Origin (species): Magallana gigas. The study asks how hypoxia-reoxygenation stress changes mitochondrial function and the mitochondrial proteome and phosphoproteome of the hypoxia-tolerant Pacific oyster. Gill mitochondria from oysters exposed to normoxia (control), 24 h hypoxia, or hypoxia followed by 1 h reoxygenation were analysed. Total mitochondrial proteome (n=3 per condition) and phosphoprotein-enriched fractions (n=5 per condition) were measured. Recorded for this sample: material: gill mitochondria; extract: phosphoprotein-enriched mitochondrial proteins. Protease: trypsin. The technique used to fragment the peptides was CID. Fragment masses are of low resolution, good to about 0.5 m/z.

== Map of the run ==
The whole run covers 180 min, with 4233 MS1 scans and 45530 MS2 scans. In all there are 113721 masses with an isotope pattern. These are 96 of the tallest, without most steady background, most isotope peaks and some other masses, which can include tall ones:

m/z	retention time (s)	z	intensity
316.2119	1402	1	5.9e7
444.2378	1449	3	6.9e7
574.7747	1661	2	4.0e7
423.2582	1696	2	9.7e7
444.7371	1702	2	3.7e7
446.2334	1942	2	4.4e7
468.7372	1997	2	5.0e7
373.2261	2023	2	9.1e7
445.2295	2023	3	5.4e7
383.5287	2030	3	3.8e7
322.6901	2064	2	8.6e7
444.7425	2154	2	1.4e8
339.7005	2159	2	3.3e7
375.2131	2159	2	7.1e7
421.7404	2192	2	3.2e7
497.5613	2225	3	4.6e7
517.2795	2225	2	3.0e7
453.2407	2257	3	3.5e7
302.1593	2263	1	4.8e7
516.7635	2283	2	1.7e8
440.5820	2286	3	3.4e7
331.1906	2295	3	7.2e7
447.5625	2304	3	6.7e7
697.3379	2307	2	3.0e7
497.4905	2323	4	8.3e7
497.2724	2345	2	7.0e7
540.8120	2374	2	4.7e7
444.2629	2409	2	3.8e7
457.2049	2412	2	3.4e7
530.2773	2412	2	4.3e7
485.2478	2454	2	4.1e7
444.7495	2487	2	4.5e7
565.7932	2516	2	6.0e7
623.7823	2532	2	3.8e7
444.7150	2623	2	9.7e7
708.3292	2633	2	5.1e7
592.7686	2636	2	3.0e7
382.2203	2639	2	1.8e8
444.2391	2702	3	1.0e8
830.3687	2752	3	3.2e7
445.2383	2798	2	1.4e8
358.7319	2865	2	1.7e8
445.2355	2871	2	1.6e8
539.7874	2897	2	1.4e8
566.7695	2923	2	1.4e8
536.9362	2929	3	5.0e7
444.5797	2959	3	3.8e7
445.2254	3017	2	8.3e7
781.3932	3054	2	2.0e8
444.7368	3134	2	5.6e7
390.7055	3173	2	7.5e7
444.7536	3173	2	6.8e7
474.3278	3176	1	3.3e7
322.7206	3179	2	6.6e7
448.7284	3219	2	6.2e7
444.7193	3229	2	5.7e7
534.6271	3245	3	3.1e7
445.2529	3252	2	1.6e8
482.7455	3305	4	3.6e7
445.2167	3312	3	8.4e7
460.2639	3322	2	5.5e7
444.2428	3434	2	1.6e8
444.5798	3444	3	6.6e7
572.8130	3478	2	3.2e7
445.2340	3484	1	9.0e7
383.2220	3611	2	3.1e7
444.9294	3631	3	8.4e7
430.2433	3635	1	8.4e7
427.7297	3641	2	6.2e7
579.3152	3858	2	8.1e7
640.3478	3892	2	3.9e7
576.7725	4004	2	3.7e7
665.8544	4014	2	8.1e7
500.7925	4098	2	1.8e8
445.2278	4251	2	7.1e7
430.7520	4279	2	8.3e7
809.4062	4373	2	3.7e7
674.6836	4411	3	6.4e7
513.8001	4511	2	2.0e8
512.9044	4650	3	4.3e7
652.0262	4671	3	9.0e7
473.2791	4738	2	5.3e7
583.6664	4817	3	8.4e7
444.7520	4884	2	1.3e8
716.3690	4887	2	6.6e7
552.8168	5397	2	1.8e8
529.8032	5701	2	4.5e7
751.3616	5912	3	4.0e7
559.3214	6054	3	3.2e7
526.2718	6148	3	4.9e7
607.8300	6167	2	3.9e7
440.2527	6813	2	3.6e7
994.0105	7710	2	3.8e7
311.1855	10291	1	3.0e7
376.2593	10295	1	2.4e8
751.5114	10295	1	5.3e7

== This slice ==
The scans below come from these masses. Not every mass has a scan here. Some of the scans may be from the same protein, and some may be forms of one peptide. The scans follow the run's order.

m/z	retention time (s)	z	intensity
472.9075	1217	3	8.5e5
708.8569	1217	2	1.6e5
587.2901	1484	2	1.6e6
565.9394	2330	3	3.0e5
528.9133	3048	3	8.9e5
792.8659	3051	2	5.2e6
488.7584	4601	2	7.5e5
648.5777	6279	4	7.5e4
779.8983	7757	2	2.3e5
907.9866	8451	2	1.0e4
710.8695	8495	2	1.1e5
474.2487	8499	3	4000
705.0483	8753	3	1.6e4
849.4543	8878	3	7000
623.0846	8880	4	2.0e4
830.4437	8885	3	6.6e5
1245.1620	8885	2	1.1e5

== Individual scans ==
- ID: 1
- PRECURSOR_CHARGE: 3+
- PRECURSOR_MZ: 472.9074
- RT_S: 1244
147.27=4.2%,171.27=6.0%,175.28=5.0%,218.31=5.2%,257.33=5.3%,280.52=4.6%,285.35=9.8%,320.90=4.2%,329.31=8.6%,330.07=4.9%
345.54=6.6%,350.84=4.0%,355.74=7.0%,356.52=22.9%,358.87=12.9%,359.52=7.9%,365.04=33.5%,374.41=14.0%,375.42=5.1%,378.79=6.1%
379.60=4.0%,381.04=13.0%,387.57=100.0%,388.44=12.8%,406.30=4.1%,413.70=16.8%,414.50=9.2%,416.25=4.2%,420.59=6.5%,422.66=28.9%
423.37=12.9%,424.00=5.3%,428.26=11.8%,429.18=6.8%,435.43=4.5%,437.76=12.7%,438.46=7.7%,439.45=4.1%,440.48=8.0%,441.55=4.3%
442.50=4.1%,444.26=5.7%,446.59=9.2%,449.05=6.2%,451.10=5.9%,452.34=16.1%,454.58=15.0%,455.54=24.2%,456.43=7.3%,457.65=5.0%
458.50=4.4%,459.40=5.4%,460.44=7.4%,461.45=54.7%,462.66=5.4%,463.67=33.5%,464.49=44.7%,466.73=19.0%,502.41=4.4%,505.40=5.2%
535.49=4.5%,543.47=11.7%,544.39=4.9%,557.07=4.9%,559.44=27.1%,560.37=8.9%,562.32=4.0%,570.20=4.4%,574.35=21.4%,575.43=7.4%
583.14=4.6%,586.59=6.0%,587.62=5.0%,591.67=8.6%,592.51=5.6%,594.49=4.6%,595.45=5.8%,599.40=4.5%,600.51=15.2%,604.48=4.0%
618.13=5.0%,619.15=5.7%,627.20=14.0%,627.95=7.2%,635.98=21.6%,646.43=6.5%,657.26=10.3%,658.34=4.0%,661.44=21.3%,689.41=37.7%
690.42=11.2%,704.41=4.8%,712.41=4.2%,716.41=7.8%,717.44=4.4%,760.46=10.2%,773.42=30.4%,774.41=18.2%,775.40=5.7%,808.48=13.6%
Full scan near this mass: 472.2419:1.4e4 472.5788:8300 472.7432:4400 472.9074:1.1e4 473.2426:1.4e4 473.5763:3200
Likeliest peptide: SRVEANADDQIAK
Assignment confidence: confident, 99%
Labelled peaks: 329.31 b6^2, 365.04 b7^2, 381.04 y7^2, 422.66 b8^2, 437.76 y8^2, 459.40 y4, 543.47 b5 or b10^2, 574.35 y5, 575.43 y5+i, 600.51 b11^2, 635.98 b12^2, 657.26 b6, 658.34 b6+i, 689.41 y6, 690.42 y6+i, 760.46 y7

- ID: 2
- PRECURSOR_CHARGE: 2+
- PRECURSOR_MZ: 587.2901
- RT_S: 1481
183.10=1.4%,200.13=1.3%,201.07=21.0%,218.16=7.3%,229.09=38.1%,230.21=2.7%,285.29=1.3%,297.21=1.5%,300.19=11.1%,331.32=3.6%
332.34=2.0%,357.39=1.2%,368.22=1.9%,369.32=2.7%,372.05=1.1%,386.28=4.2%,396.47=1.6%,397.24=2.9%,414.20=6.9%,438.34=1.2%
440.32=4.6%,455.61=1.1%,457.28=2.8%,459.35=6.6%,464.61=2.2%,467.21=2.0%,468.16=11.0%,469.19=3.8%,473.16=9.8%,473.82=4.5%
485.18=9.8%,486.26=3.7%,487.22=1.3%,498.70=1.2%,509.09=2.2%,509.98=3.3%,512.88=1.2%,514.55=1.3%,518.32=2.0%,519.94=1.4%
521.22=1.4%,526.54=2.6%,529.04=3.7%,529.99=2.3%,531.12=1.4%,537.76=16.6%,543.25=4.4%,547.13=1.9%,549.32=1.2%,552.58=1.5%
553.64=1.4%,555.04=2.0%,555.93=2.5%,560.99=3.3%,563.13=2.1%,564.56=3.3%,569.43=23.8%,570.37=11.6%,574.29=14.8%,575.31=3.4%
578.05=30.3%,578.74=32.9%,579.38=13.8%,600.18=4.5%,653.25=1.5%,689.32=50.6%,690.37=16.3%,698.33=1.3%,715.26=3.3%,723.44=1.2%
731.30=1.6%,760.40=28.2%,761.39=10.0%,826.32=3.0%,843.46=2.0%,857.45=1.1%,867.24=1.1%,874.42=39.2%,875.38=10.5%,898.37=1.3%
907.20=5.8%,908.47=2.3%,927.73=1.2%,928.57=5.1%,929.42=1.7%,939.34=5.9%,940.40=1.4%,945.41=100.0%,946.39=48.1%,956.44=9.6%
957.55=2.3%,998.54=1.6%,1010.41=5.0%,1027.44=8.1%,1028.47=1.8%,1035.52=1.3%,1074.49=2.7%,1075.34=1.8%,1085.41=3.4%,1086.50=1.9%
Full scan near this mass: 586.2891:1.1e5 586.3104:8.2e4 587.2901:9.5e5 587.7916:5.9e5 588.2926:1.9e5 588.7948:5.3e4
Relative to scan 1, the neutral mass is about 243.13 Da lighter. Recurring here: scan 1's y4, y5, y6 and y7. Shifted by that mass: that scan's b6 to 414.20 (b4 here).
Likeliest peptide: VEANADDQIAK
Assignment confidence: confident, 99%
Labelled peaks: 201.07 a2 or y2-17, 218.16 y2, 229.09 b2, 300.19 b3, 331.32 y3, 386.28 a4, 397.24 b4-17, 414.20 b4, 457.28 a5, 459.35 y4, 467.21 b5-18, 468.16 b5-17, 469.19 b5-17+i, 473.16 y9^2, 485.18 b5, 486.26 b5+i, 537.76 y10^2, 574.29 y5, 575.31 y5+i, 578.74 p-18^2, 600.18 b6, 689.32 y6, 690.37 y6+i, 715.26 b7, 760.40 y7, 761.39 y7+i, 826.32 b8-17, 843.46 b8, 874.42 y8, 875.38 y8+i, 939.34 b9-17, 940.40 b9-17+i, 945.41 y9, 946.39 y9+i, 956.44 b9, 957.55 b9+i, 1010.41 b10-17, 1027.44 b10, 1028.47 b10+i, 1074.49 y10, 1075.34 y10+i

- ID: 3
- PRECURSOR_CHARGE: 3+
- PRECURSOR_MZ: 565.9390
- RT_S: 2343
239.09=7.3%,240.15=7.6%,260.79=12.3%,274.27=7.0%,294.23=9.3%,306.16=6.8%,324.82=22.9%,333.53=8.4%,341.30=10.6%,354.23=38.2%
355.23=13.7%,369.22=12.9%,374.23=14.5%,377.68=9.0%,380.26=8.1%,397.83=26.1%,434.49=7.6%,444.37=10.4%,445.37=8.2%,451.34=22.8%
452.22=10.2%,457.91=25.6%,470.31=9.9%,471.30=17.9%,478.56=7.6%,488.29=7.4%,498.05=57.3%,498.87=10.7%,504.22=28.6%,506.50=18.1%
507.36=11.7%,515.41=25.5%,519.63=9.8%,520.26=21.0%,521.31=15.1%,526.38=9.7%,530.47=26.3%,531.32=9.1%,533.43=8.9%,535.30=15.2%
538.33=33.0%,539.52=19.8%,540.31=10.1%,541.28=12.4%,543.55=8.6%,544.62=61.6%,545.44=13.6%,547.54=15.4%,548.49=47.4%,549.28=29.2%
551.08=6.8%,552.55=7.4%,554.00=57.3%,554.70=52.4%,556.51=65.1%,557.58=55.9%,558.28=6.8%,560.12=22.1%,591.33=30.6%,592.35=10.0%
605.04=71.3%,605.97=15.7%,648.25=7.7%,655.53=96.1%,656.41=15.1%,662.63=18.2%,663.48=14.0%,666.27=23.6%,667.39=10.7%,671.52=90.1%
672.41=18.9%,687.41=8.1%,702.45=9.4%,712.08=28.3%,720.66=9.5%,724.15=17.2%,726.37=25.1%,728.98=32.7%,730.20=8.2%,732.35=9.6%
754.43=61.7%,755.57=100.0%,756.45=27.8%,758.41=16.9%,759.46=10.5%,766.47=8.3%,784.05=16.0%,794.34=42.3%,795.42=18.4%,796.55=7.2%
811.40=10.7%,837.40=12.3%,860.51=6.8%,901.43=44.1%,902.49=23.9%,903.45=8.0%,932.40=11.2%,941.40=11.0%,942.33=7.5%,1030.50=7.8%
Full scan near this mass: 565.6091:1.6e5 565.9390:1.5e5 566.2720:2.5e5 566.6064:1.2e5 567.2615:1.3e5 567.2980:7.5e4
Likeliest peptide: [Gln->pyro-Glu]-QQDPSQQFYSTQKK
Assignment confidence: confident, 99%
Labelled peaks: 240.15 b2, 451.34 y7^2, 504.22 y4, 515.41 y8^2, 560.12 p-18^3, 591.33 y5, 592.35 y5+i, 671.52 y11^2, 728.98 y12^2, 754.43 y6, 901.43 y7, 902.49 y7+i

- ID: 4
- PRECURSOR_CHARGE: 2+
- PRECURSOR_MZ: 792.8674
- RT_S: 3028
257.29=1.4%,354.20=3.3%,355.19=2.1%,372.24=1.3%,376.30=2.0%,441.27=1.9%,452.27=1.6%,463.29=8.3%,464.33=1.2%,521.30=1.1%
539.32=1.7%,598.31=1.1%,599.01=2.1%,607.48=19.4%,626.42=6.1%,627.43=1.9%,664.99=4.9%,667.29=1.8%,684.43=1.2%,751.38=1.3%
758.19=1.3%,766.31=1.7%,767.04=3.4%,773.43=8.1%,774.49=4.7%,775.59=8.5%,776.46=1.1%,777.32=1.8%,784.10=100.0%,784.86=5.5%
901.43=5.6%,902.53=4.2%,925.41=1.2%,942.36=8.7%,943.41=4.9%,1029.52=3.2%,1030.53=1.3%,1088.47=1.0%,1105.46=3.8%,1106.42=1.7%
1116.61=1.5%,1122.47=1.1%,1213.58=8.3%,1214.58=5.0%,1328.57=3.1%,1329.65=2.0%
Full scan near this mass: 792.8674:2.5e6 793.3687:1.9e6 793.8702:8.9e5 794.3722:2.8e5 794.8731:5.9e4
Likeliest peptide: QQDPSQQFYSTQK
Assignment confidence: confident, 99%
Labelled peaks: 354.20 b3-18, 463.29 y4, 464.33 y4+i, 607.48 y10^2, 626.42 y5, 627.43 y5+i, 664.99 y11^2, 773.43 y6, 774.49 y6+i, 784.10 p-18^2, 901.43 y7, 902.53 y7+i, 942.36 b8-17, 943.41 b8-17+i, 1029.52 y8, 1030.53 y8+i, 1105.46 b9-17, 1106.42 b9-17+i, 1122.47 b9, 1213.58 y10, 1214.58 y10+i, 1328.57 y11, 1329.65 y11+i

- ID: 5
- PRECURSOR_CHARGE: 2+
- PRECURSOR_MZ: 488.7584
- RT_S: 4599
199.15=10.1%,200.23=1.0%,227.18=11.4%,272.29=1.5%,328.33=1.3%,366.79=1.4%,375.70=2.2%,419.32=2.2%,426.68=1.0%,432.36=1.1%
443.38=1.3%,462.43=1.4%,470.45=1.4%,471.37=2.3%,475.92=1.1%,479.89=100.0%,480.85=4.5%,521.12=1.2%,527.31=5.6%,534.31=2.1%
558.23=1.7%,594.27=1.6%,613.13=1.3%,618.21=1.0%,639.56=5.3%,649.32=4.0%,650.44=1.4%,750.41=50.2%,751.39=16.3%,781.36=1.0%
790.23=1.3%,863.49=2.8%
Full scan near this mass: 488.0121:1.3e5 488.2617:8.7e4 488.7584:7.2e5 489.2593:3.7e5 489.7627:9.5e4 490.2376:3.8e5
Likeliest peptide: ILTDDFPR
Assignment confidence: confident, 99%
Labelled peaks: 199.15 a2, 227.18 b2, 375.70 y6^2, 419.32 y3, 479.89 p-18^2, 534.31 y4, 649.32 y5, 650.44 y5+i, 750.41 y6, 751.39 y6+i, 863.49 y7

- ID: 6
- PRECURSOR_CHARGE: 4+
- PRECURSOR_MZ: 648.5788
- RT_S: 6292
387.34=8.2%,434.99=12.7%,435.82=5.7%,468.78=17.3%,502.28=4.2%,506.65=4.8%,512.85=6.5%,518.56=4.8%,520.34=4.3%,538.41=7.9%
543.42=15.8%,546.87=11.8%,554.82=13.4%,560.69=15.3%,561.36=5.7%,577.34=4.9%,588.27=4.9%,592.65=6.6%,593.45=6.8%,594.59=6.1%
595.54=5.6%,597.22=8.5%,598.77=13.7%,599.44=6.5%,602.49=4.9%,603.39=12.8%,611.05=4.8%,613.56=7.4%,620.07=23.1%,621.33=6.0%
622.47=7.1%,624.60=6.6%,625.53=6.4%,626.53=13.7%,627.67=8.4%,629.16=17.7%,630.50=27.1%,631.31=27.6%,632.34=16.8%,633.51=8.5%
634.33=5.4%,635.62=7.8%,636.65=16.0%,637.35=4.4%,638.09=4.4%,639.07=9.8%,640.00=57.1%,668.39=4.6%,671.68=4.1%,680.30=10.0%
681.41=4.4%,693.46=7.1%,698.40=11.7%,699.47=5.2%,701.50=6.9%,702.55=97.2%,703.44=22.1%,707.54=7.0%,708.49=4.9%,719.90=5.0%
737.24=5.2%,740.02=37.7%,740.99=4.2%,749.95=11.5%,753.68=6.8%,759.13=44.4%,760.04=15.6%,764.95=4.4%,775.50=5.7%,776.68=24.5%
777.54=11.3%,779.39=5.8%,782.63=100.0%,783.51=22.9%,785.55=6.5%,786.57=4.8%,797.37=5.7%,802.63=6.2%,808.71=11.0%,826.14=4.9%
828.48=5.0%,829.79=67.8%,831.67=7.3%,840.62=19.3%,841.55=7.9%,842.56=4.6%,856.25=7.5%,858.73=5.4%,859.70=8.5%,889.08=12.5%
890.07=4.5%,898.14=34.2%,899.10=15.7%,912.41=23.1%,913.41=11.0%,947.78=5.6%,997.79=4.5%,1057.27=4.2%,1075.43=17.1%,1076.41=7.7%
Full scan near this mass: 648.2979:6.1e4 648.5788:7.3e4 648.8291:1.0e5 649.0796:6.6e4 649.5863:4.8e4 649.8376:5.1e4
Likeliest peptide: APVDDVTVDYLTPLHVAAHC[Carbamidomethyl]GNVK
Assignment confidence: confident, 99%
Labelled peaks: 468.78 y13^3, 546.87 y10^2, 577.34 y5, 597.22 b6, 603.39 y11^2, 680.30 b7-18, 681.41 b7-18+i, 698.40 b7, 699.47 b7+i, 702.55 y13^2, 759.13 y14^2, 797.37 b8, 808.71 y22^3, 840.62 y15^2, 898.14 y16^2, 912.41 b9, 913.41 b9+i, 1075.43 b10, 1076.41 b10+i

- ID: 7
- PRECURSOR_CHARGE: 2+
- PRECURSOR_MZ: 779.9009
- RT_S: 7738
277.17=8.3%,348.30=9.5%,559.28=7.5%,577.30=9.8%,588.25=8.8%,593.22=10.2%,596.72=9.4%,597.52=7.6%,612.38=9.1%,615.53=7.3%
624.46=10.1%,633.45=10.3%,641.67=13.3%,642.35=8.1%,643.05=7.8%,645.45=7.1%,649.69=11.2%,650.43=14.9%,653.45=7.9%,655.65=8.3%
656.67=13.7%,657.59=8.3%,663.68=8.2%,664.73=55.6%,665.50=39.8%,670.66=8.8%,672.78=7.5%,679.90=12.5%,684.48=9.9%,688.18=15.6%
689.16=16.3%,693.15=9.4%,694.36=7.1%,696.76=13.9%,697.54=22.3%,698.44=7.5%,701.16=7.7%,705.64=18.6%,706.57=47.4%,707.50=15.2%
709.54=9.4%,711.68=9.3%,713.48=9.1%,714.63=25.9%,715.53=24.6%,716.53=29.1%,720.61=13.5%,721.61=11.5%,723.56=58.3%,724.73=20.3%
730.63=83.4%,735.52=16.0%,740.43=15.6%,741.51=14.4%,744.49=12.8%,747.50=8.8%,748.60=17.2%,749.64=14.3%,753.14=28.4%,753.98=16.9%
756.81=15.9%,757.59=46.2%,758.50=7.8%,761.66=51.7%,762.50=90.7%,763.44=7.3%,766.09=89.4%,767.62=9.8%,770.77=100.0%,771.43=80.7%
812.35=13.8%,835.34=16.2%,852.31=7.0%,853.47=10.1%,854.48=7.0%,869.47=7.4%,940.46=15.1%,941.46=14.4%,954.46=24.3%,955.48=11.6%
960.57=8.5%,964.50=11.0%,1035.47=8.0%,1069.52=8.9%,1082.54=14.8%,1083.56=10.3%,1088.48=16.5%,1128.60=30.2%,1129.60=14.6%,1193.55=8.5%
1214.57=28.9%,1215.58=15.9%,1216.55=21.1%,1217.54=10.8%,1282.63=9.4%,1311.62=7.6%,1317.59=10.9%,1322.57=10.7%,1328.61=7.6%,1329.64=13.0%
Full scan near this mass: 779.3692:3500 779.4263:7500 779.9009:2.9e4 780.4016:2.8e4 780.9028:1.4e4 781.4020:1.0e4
Likeliest peptide: unassigned

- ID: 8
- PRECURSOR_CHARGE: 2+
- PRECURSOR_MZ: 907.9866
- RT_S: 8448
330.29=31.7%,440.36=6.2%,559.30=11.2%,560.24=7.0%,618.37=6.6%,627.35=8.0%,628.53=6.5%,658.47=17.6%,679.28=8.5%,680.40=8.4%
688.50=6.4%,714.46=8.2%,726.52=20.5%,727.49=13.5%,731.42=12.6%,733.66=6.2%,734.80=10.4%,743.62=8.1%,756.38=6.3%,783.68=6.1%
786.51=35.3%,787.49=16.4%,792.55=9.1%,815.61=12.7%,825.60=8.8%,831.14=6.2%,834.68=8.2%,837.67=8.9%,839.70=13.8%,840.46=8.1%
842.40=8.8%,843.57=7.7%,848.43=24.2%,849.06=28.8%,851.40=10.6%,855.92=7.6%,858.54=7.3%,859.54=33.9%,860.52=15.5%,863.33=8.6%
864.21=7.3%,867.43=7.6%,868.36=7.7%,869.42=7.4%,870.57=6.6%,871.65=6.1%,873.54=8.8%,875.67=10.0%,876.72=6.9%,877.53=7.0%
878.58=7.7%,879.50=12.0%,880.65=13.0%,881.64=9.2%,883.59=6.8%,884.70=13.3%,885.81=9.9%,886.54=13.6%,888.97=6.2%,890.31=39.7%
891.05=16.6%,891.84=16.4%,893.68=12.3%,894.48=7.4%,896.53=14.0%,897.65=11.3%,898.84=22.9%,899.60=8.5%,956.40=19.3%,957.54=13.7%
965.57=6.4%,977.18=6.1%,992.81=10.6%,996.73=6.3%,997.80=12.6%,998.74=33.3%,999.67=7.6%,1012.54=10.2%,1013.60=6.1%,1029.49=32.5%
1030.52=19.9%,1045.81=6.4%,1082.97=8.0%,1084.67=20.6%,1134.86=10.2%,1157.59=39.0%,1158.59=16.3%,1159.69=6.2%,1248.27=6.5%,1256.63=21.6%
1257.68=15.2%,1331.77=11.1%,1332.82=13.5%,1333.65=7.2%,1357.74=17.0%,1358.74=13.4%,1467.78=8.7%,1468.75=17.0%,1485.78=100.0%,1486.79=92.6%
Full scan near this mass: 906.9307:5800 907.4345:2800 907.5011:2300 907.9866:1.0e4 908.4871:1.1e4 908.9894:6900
Likeliest peptide: ALDFGNLQGLQVTQPIT
Assignment confidence: confident, 99%
Labelled peaks: 330.29 y3, 440.36 y4-18, 559.30 y5, 618.37 b6, 658.47 y6, 714.46 b7-17, 731.42 b7, 786.51 y7, 787.49 y7+i, 842.40 b8-17, 859.54 b8, 860.52 b8+i, 956.40 y9, 957.54 y9+i, 1012.54 b10-17, 1013.60 b10-17+i, 1029.49 b10, 1030.52 b10+i, 1084.67 y10, 1157.59 b11, 1158.59 b11+i, 1256.63 b12, 1257.68 b12+i, 1357.74 b13, 1358.74 b13+i, 1467.78 b14-18, 1468.75 b14-17, 1485.78 b14, 1486.79 b14+i

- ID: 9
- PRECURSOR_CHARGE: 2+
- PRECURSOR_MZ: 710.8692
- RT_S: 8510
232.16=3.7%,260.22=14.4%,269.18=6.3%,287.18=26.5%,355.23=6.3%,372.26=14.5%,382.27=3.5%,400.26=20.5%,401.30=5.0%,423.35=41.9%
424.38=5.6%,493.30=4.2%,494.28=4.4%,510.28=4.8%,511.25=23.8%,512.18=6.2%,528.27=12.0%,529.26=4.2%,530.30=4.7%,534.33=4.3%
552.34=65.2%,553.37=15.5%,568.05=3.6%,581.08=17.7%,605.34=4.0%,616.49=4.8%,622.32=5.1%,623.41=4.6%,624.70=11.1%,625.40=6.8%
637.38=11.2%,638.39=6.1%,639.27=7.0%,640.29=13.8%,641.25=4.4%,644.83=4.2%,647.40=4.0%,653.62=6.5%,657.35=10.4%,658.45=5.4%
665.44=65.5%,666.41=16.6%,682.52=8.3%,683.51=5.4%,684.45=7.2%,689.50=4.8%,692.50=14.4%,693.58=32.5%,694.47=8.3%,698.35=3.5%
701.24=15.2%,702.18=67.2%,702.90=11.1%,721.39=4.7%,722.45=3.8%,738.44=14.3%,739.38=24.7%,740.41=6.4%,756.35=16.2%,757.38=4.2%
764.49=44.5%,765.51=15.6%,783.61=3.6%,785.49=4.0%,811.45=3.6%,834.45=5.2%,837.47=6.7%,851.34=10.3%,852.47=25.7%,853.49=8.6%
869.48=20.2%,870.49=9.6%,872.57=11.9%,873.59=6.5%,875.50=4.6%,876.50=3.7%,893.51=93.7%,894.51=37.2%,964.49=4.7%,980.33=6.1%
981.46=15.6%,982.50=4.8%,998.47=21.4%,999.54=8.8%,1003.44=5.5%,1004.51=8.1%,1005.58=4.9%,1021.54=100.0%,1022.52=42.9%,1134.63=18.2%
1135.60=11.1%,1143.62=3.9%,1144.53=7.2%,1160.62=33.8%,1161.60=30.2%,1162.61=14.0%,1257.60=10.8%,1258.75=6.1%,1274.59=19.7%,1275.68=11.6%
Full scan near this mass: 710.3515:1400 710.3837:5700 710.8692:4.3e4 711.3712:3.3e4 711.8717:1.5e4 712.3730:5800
Likeliest peptide: DGNLQEVLEYLK
Assignment confidence: confident, 99%
Labelled peaks: 260.22 y2, 269.18 b3-18, 287.18 b3, 372.26 a4, 382.27 b4-18, 400.26 b4, 401.30 b4+i, 423.35 y3, 424.38 y3+i, 510.28 b5-18, 511.25 b5-17, 512.18 b5-17+i, 528.27 b5, 529.26 b5+i, 534.33 y4-18, 552.34 y4, 553.37 y4+i, 639.27 b6-18, 640.29 b6-17, 641.25 b6-17+i, 647.40 y5-18, 657.35 b6, 658.45 b6+i, 665.44 y5, 666.41 y5+i, 702.18 p-18^2, 738.44 b7-18, 739.38 b7-17, 740.41 b7-17+i, 756.35 b7, 757.38 b7+i, 764.49 y6, 765.51 y6+i, 852.47 b8-17, 853.49 b8-17+i, 869.48 b8, 870.49 b8+i, 875.50 y7-18, 893.51 y7, 894.51 y7+i, 981.46 b9-17, 982.50 b9-17+i, 998.47 b9, 999.54 b9+i, 1021.54 y8, 1022.52 y8+i, 1134.63 y9, 1135.60 y9+i, 1143.62 b10-18, 1144.53 b10-17, 1257.60 b11-17, 1258.75 b11-17+i, 1274.59 b11, 1275.68 b11+i

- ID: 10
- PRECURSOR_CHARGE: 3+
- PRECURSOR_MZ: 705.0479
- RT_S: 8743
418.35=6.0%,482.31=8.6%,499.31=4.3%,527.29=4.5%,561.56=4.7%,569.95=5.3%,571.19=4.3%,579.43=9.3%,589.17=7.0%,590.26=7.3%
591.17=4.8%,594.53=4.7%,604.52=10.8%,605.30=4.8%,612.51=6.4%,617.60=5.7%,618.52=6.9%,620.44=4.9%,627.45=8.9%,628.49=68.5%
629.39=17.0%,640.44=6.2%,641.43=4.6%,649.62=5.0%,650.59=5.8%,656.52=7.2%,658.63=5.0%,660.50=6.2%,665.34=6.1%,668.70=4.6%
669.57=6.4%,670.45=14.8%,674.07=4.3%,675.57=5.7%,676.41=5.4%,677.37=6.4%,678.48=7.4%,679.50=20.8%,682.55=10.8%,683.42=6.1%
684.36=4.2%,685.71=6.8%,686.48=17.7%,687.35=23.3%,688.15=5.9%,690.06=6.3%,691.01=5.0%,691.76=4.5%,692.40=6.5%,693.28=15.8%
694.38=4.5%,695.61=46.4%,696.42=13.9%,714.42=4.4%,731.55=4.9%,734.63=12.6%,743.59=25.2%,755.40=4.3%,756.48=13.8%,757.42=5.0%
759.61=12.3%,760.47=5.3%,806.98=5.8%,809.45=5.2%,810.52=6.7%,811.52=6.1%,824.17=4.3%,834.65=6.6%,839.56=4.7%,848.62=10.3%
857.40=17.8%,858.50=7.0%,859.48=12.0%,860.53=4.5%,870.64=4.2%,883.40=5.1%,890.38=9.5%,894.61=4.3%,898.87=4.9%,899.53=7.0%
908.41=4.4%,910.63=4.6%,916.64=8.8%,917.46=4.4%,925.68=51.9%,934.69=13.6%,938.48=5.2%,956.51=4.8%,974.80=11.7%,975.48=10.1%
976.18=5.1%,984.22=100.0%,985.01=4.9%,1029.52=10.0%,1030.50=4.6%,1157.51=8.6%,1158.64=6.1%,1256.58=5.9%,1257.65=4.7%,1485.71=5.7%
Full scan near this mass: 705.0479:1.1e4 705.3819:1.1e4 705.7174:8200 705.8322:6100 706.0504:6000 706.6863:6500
Compared with scan 8, the neutral mass is about 298.16 Da heavier. The peaks in common include that scan's b7, b8, b10, b11, b12 and b14. Shifted by that mass: scan 8's b6 to 916.64 (b9 here), y3 to 628.49 (y6 here), y5 to 857.40 (y8 here), y6 to 956.51 (y9 here).
Likeliest peptide: ALDFGNLQGLQVTQPITAVQ
Assignment confidence: confident, 99%
Labelled peaks: 418.35 y4, 579.43 b11^2, 628.49 y6, 629.39 y6+i, 670.45 b13-18^2, 679.50 b13^2, 714.42 b7-17, 731.55 b7, 734.63 b14-18^2, 743.59 b14^2, 756.48 y7, 757.42 y7+i, 848.62 b16^2, 857.40 y8, 858.50 y8+i, 859.48 b8, 860.53 b8+i, 916.64 b9, 917.46 b9+i, 925.68 b18-18^2, 934.69 b18^2, 956.51 y9, 984.22 b19^2, 1029.52 b10, 1030.50 b10+i, 1157.51 b11, 1158.64 b11+i, 1256.58 b12, 1257.65 b12+i, 1485.71 b14

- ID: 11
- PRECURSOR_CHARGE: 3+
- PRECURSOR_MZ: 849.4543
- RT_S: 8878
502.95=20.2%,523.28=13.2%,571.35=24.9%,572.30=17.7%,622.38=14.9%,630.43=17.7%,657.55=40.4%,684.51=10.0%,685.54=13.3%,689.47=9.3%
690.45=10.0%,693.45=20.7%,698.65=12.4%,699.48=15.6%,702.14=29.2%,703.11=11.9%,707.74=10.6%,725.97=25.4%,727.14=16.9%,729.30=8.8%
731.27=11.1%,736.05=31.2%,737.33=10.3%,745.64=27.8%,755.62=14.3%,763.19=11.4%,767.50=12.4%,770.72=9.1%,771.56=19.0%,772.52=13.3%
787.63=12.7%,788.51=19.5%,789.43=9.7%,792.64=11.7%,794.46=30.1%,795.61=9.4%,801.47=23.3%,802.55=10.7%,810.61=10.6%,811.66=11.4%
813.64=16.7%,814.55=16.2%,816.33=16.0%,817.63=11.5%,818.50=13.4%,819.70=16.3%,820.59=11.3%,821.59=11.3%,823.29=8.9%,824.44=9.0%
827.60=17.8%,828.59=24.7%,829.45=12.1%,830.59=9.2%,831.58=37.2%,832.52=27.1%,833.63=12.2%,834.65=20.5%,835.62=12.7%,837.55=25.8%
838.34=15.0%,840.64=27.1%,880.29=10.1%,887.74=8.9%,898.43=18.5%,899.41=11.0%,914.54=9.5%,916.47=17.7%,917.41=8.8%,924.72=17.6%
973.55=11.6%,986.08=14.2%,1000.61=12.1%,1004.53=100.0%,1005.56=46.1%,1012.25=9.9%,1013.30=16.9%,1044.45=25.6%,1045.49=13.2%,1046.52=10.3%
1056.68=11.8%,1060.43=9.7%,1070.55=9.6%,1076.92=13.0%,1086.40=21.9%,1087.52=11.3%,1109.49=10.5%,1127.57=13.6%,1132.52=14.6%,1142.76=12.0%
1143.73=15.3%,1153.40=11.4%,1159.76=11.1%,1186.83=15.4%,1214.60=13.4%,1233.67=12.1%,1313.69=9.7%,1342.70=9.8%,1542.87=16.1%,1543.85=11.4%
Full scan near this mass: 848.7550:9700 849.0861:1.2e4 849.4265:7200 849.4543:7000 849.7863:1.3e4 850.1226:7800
Likeliest peptide: [Carbamidomethyl]-ALDFGNLQGLQVTQPITAVQGYR
Assignment confidence: doubtful, 30%
Competing matches: something unlisted (leaning, 70%)
Labelled peaks: 523.28 y4, 622.38 y5, 657.55 b12^2, 693.45 y6, 731.27 y13^2, 787.63 y14^2, 788.51 b7, 789.43 b7+i, 794.46 y7, 795.61 y7+i, 816.33 y15^2, 880.29 y16^2, 898.43 b8-18, 899.41 b8-18+i, 916.47 b8, 917.41 b8+i, 973.55 b9, 1004.53 y9, 1005.56 y9+i, 1132.52 y10, 1153.40 y21^2, 1186.83 b22^2, 1214.60 b11, 1233.67 y11, 1313.69 b12, 1542.87 b14, 1543.85 b14+i

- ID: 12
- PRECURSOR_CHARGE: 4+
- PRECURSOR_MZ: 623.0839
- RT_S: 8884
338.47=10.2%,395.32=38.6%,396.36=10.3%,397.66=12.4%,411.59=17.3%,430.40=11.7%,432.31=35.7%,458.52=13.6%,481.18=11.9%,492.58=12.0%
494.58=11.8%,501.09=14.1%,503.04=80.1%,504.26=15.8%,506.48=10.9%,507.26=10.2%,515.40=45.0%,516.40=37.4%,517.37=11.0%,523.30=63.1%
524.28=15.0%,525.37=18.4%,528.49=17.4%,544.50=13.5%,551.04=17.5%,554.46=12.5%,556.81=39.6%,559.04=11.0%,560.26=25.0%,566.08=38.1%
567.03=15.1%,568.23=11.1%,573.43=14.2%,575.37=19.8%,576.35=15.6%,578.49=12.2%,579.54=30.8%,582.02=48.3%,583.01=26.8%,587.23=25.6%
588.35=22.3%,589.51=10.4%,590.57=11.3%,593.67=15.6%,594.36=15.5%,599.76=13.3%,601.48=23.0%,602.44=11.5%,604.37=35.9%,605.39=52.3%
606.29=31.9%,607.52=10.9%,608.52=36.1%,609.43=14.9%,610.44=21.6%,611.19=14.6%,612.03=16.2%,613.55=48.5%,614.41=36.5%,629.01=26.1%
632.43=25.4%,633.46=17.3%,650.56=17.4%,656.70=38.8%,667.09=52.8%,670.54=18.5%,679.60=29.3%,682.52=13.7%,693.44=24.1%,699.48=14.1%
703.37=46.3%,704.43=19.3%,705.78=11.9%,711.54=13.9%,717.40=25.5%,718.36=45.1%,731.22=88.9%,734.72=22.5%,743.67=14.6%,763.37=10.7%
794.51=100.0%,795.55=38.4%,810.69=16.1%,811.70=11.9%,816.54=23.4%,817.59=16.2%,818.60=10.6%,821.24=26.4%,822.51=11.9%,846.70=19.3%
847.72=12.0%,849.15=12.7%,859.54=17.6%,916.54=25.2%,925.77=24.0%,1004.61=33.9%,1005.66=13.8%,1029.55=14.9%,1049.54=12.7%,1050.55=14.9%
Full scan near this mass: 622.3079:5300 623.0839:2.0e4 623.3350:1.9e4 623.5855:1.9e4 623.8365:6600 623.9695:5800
Compared with scan 10, this peptide measures about 376.18 Da heavier. Shared peaks include scan 10's b8, b9, b10, b11^2, b13^2 and b14^2. Moved by the same mass: that scan's y4 to 794.51 (y7 here), y6 to 1004.61 (y9 here).
Likeliest peptide: ALDFGNLQGLQVTQPITAVQGYR
Assignment confidence: confident, 99%
Labelled peaks: 395.32 y3, 396.36 y3+i, 503.04 y9^2, 523.30 y4, 524.28 y4+i, 579.54 b11^2, 604.37 y5-18, 629.01 b12^2, 667.09 y12^2, 679.60 b13^2, 693.44 y6, 731.22 y13^2, 743.67 b14^2, 794.51 y7, 795.55 y7+i, 859.54 b8, 916.54 b9, 1004.61 y9, 1005.66 y9+i, 1029.55 b10

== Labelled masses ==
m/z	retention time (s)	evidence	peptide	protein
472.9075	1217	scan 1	SRVEANADDQIAK	Histidine kinase/HSP90-like ATPase domain-containing protein (A0A8W8LXQ1)
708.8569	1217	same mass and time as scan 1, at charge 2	SRVEANADDQIAK	Histidine kinase/HSP90-like ATPase domain-containing protein (A0A8W8LXQ1)
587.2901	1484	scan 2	VEANADDQIAK	Histidine kinase/HSP90-like ATPase domain-containing protein (A0A8W8LXQ1)
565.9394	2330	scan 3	[Gln->pyro-Glu]-QQDPSQQFYSTQKK	Histidine kinase/HSP90-like ATPase domain-containing protein (A0A8W8LXQ1)
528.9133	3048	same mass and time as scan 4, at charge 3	QQDPSQQFYSTQK	Histidine kinase/HSP90-like ATPase domain-containing protein (A0A8W8LXQ1)
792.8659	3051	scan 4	QQDPSQQFYSTQK	Histidine kinase/HSP90-like ATPase domain-containing protein (A0A8W8LXQ1)
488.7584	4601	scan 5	ILTDDFPR	Ankyrin-2 (K1Q086)
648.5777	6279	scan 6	APVDDVTVDYLTPLHVAAHC[Carbamidomethyl]GNVK	Ankyrin-2 (K1Q086)
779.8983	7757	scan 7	unassigned	-
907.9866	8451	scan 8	ALDFGNLQGLQVTQPIT	Small ribosomal subunit protein eS17 (K1QGB4)
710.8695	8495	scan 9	DGNLQEVLEYLK	Ankyrin-2 (K1Q086)
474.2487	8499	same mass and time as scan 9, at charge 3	DGNLQEVLEYLK	Ankyrin-2 (K1Q086)
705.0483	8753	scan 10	ALDFGNLQGLQVTQPITAVQ	Small ribosomal subunit protein eS17 (K1QGB4)
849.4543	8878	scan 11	[Carbamidomethyl]-ALDFGNLQGLQVTQPITAVQGYR (only a guess)	Small ribosomal subunit protein eS17 (K1QGB4), if the peptide is right
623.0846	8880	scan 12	ALDFGNLQGLQVTQPITAVQGYR	Small ribosomal subunit protein eS17 (K1QGB4)
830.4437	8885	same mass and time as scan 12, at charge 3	ALDFGNLQGLQVTQPITAVQGYR	Small ribosomal subunit protein eS17 (K1QGB4)
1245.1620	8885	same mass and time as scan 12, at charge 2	ALDFGNLQGLQVTQPITAVQGYR	Small ribosomal subunit protein eS17 (K1QGB4)

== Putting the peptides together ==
- Scans 1, 2, 3 and 4: 4 peptides of Histidine kinase/HSP90-like ATPase domain-containing protein (A0A8W8LXQ1, Magallana gigas). These scans cover residues 673-686 and 702-714 of its 797 residues.
- Scans 5, 6 and 9: 3 peptides of Ankyrin-2 (CGI_10019530, K1Q086, Magallana gigas). These scans cover residues 49-60, 357-380 and 1364-1371 of its 2733 residues.
- Scans 8, 10 and 12: 3 peptides of Small ribosomal subunit protein eS17 (CGI_10005808, K1QGB4, Magallana gigas). These scans cover residues 113-135 of its 139 residues. Scan 11 may belong here too.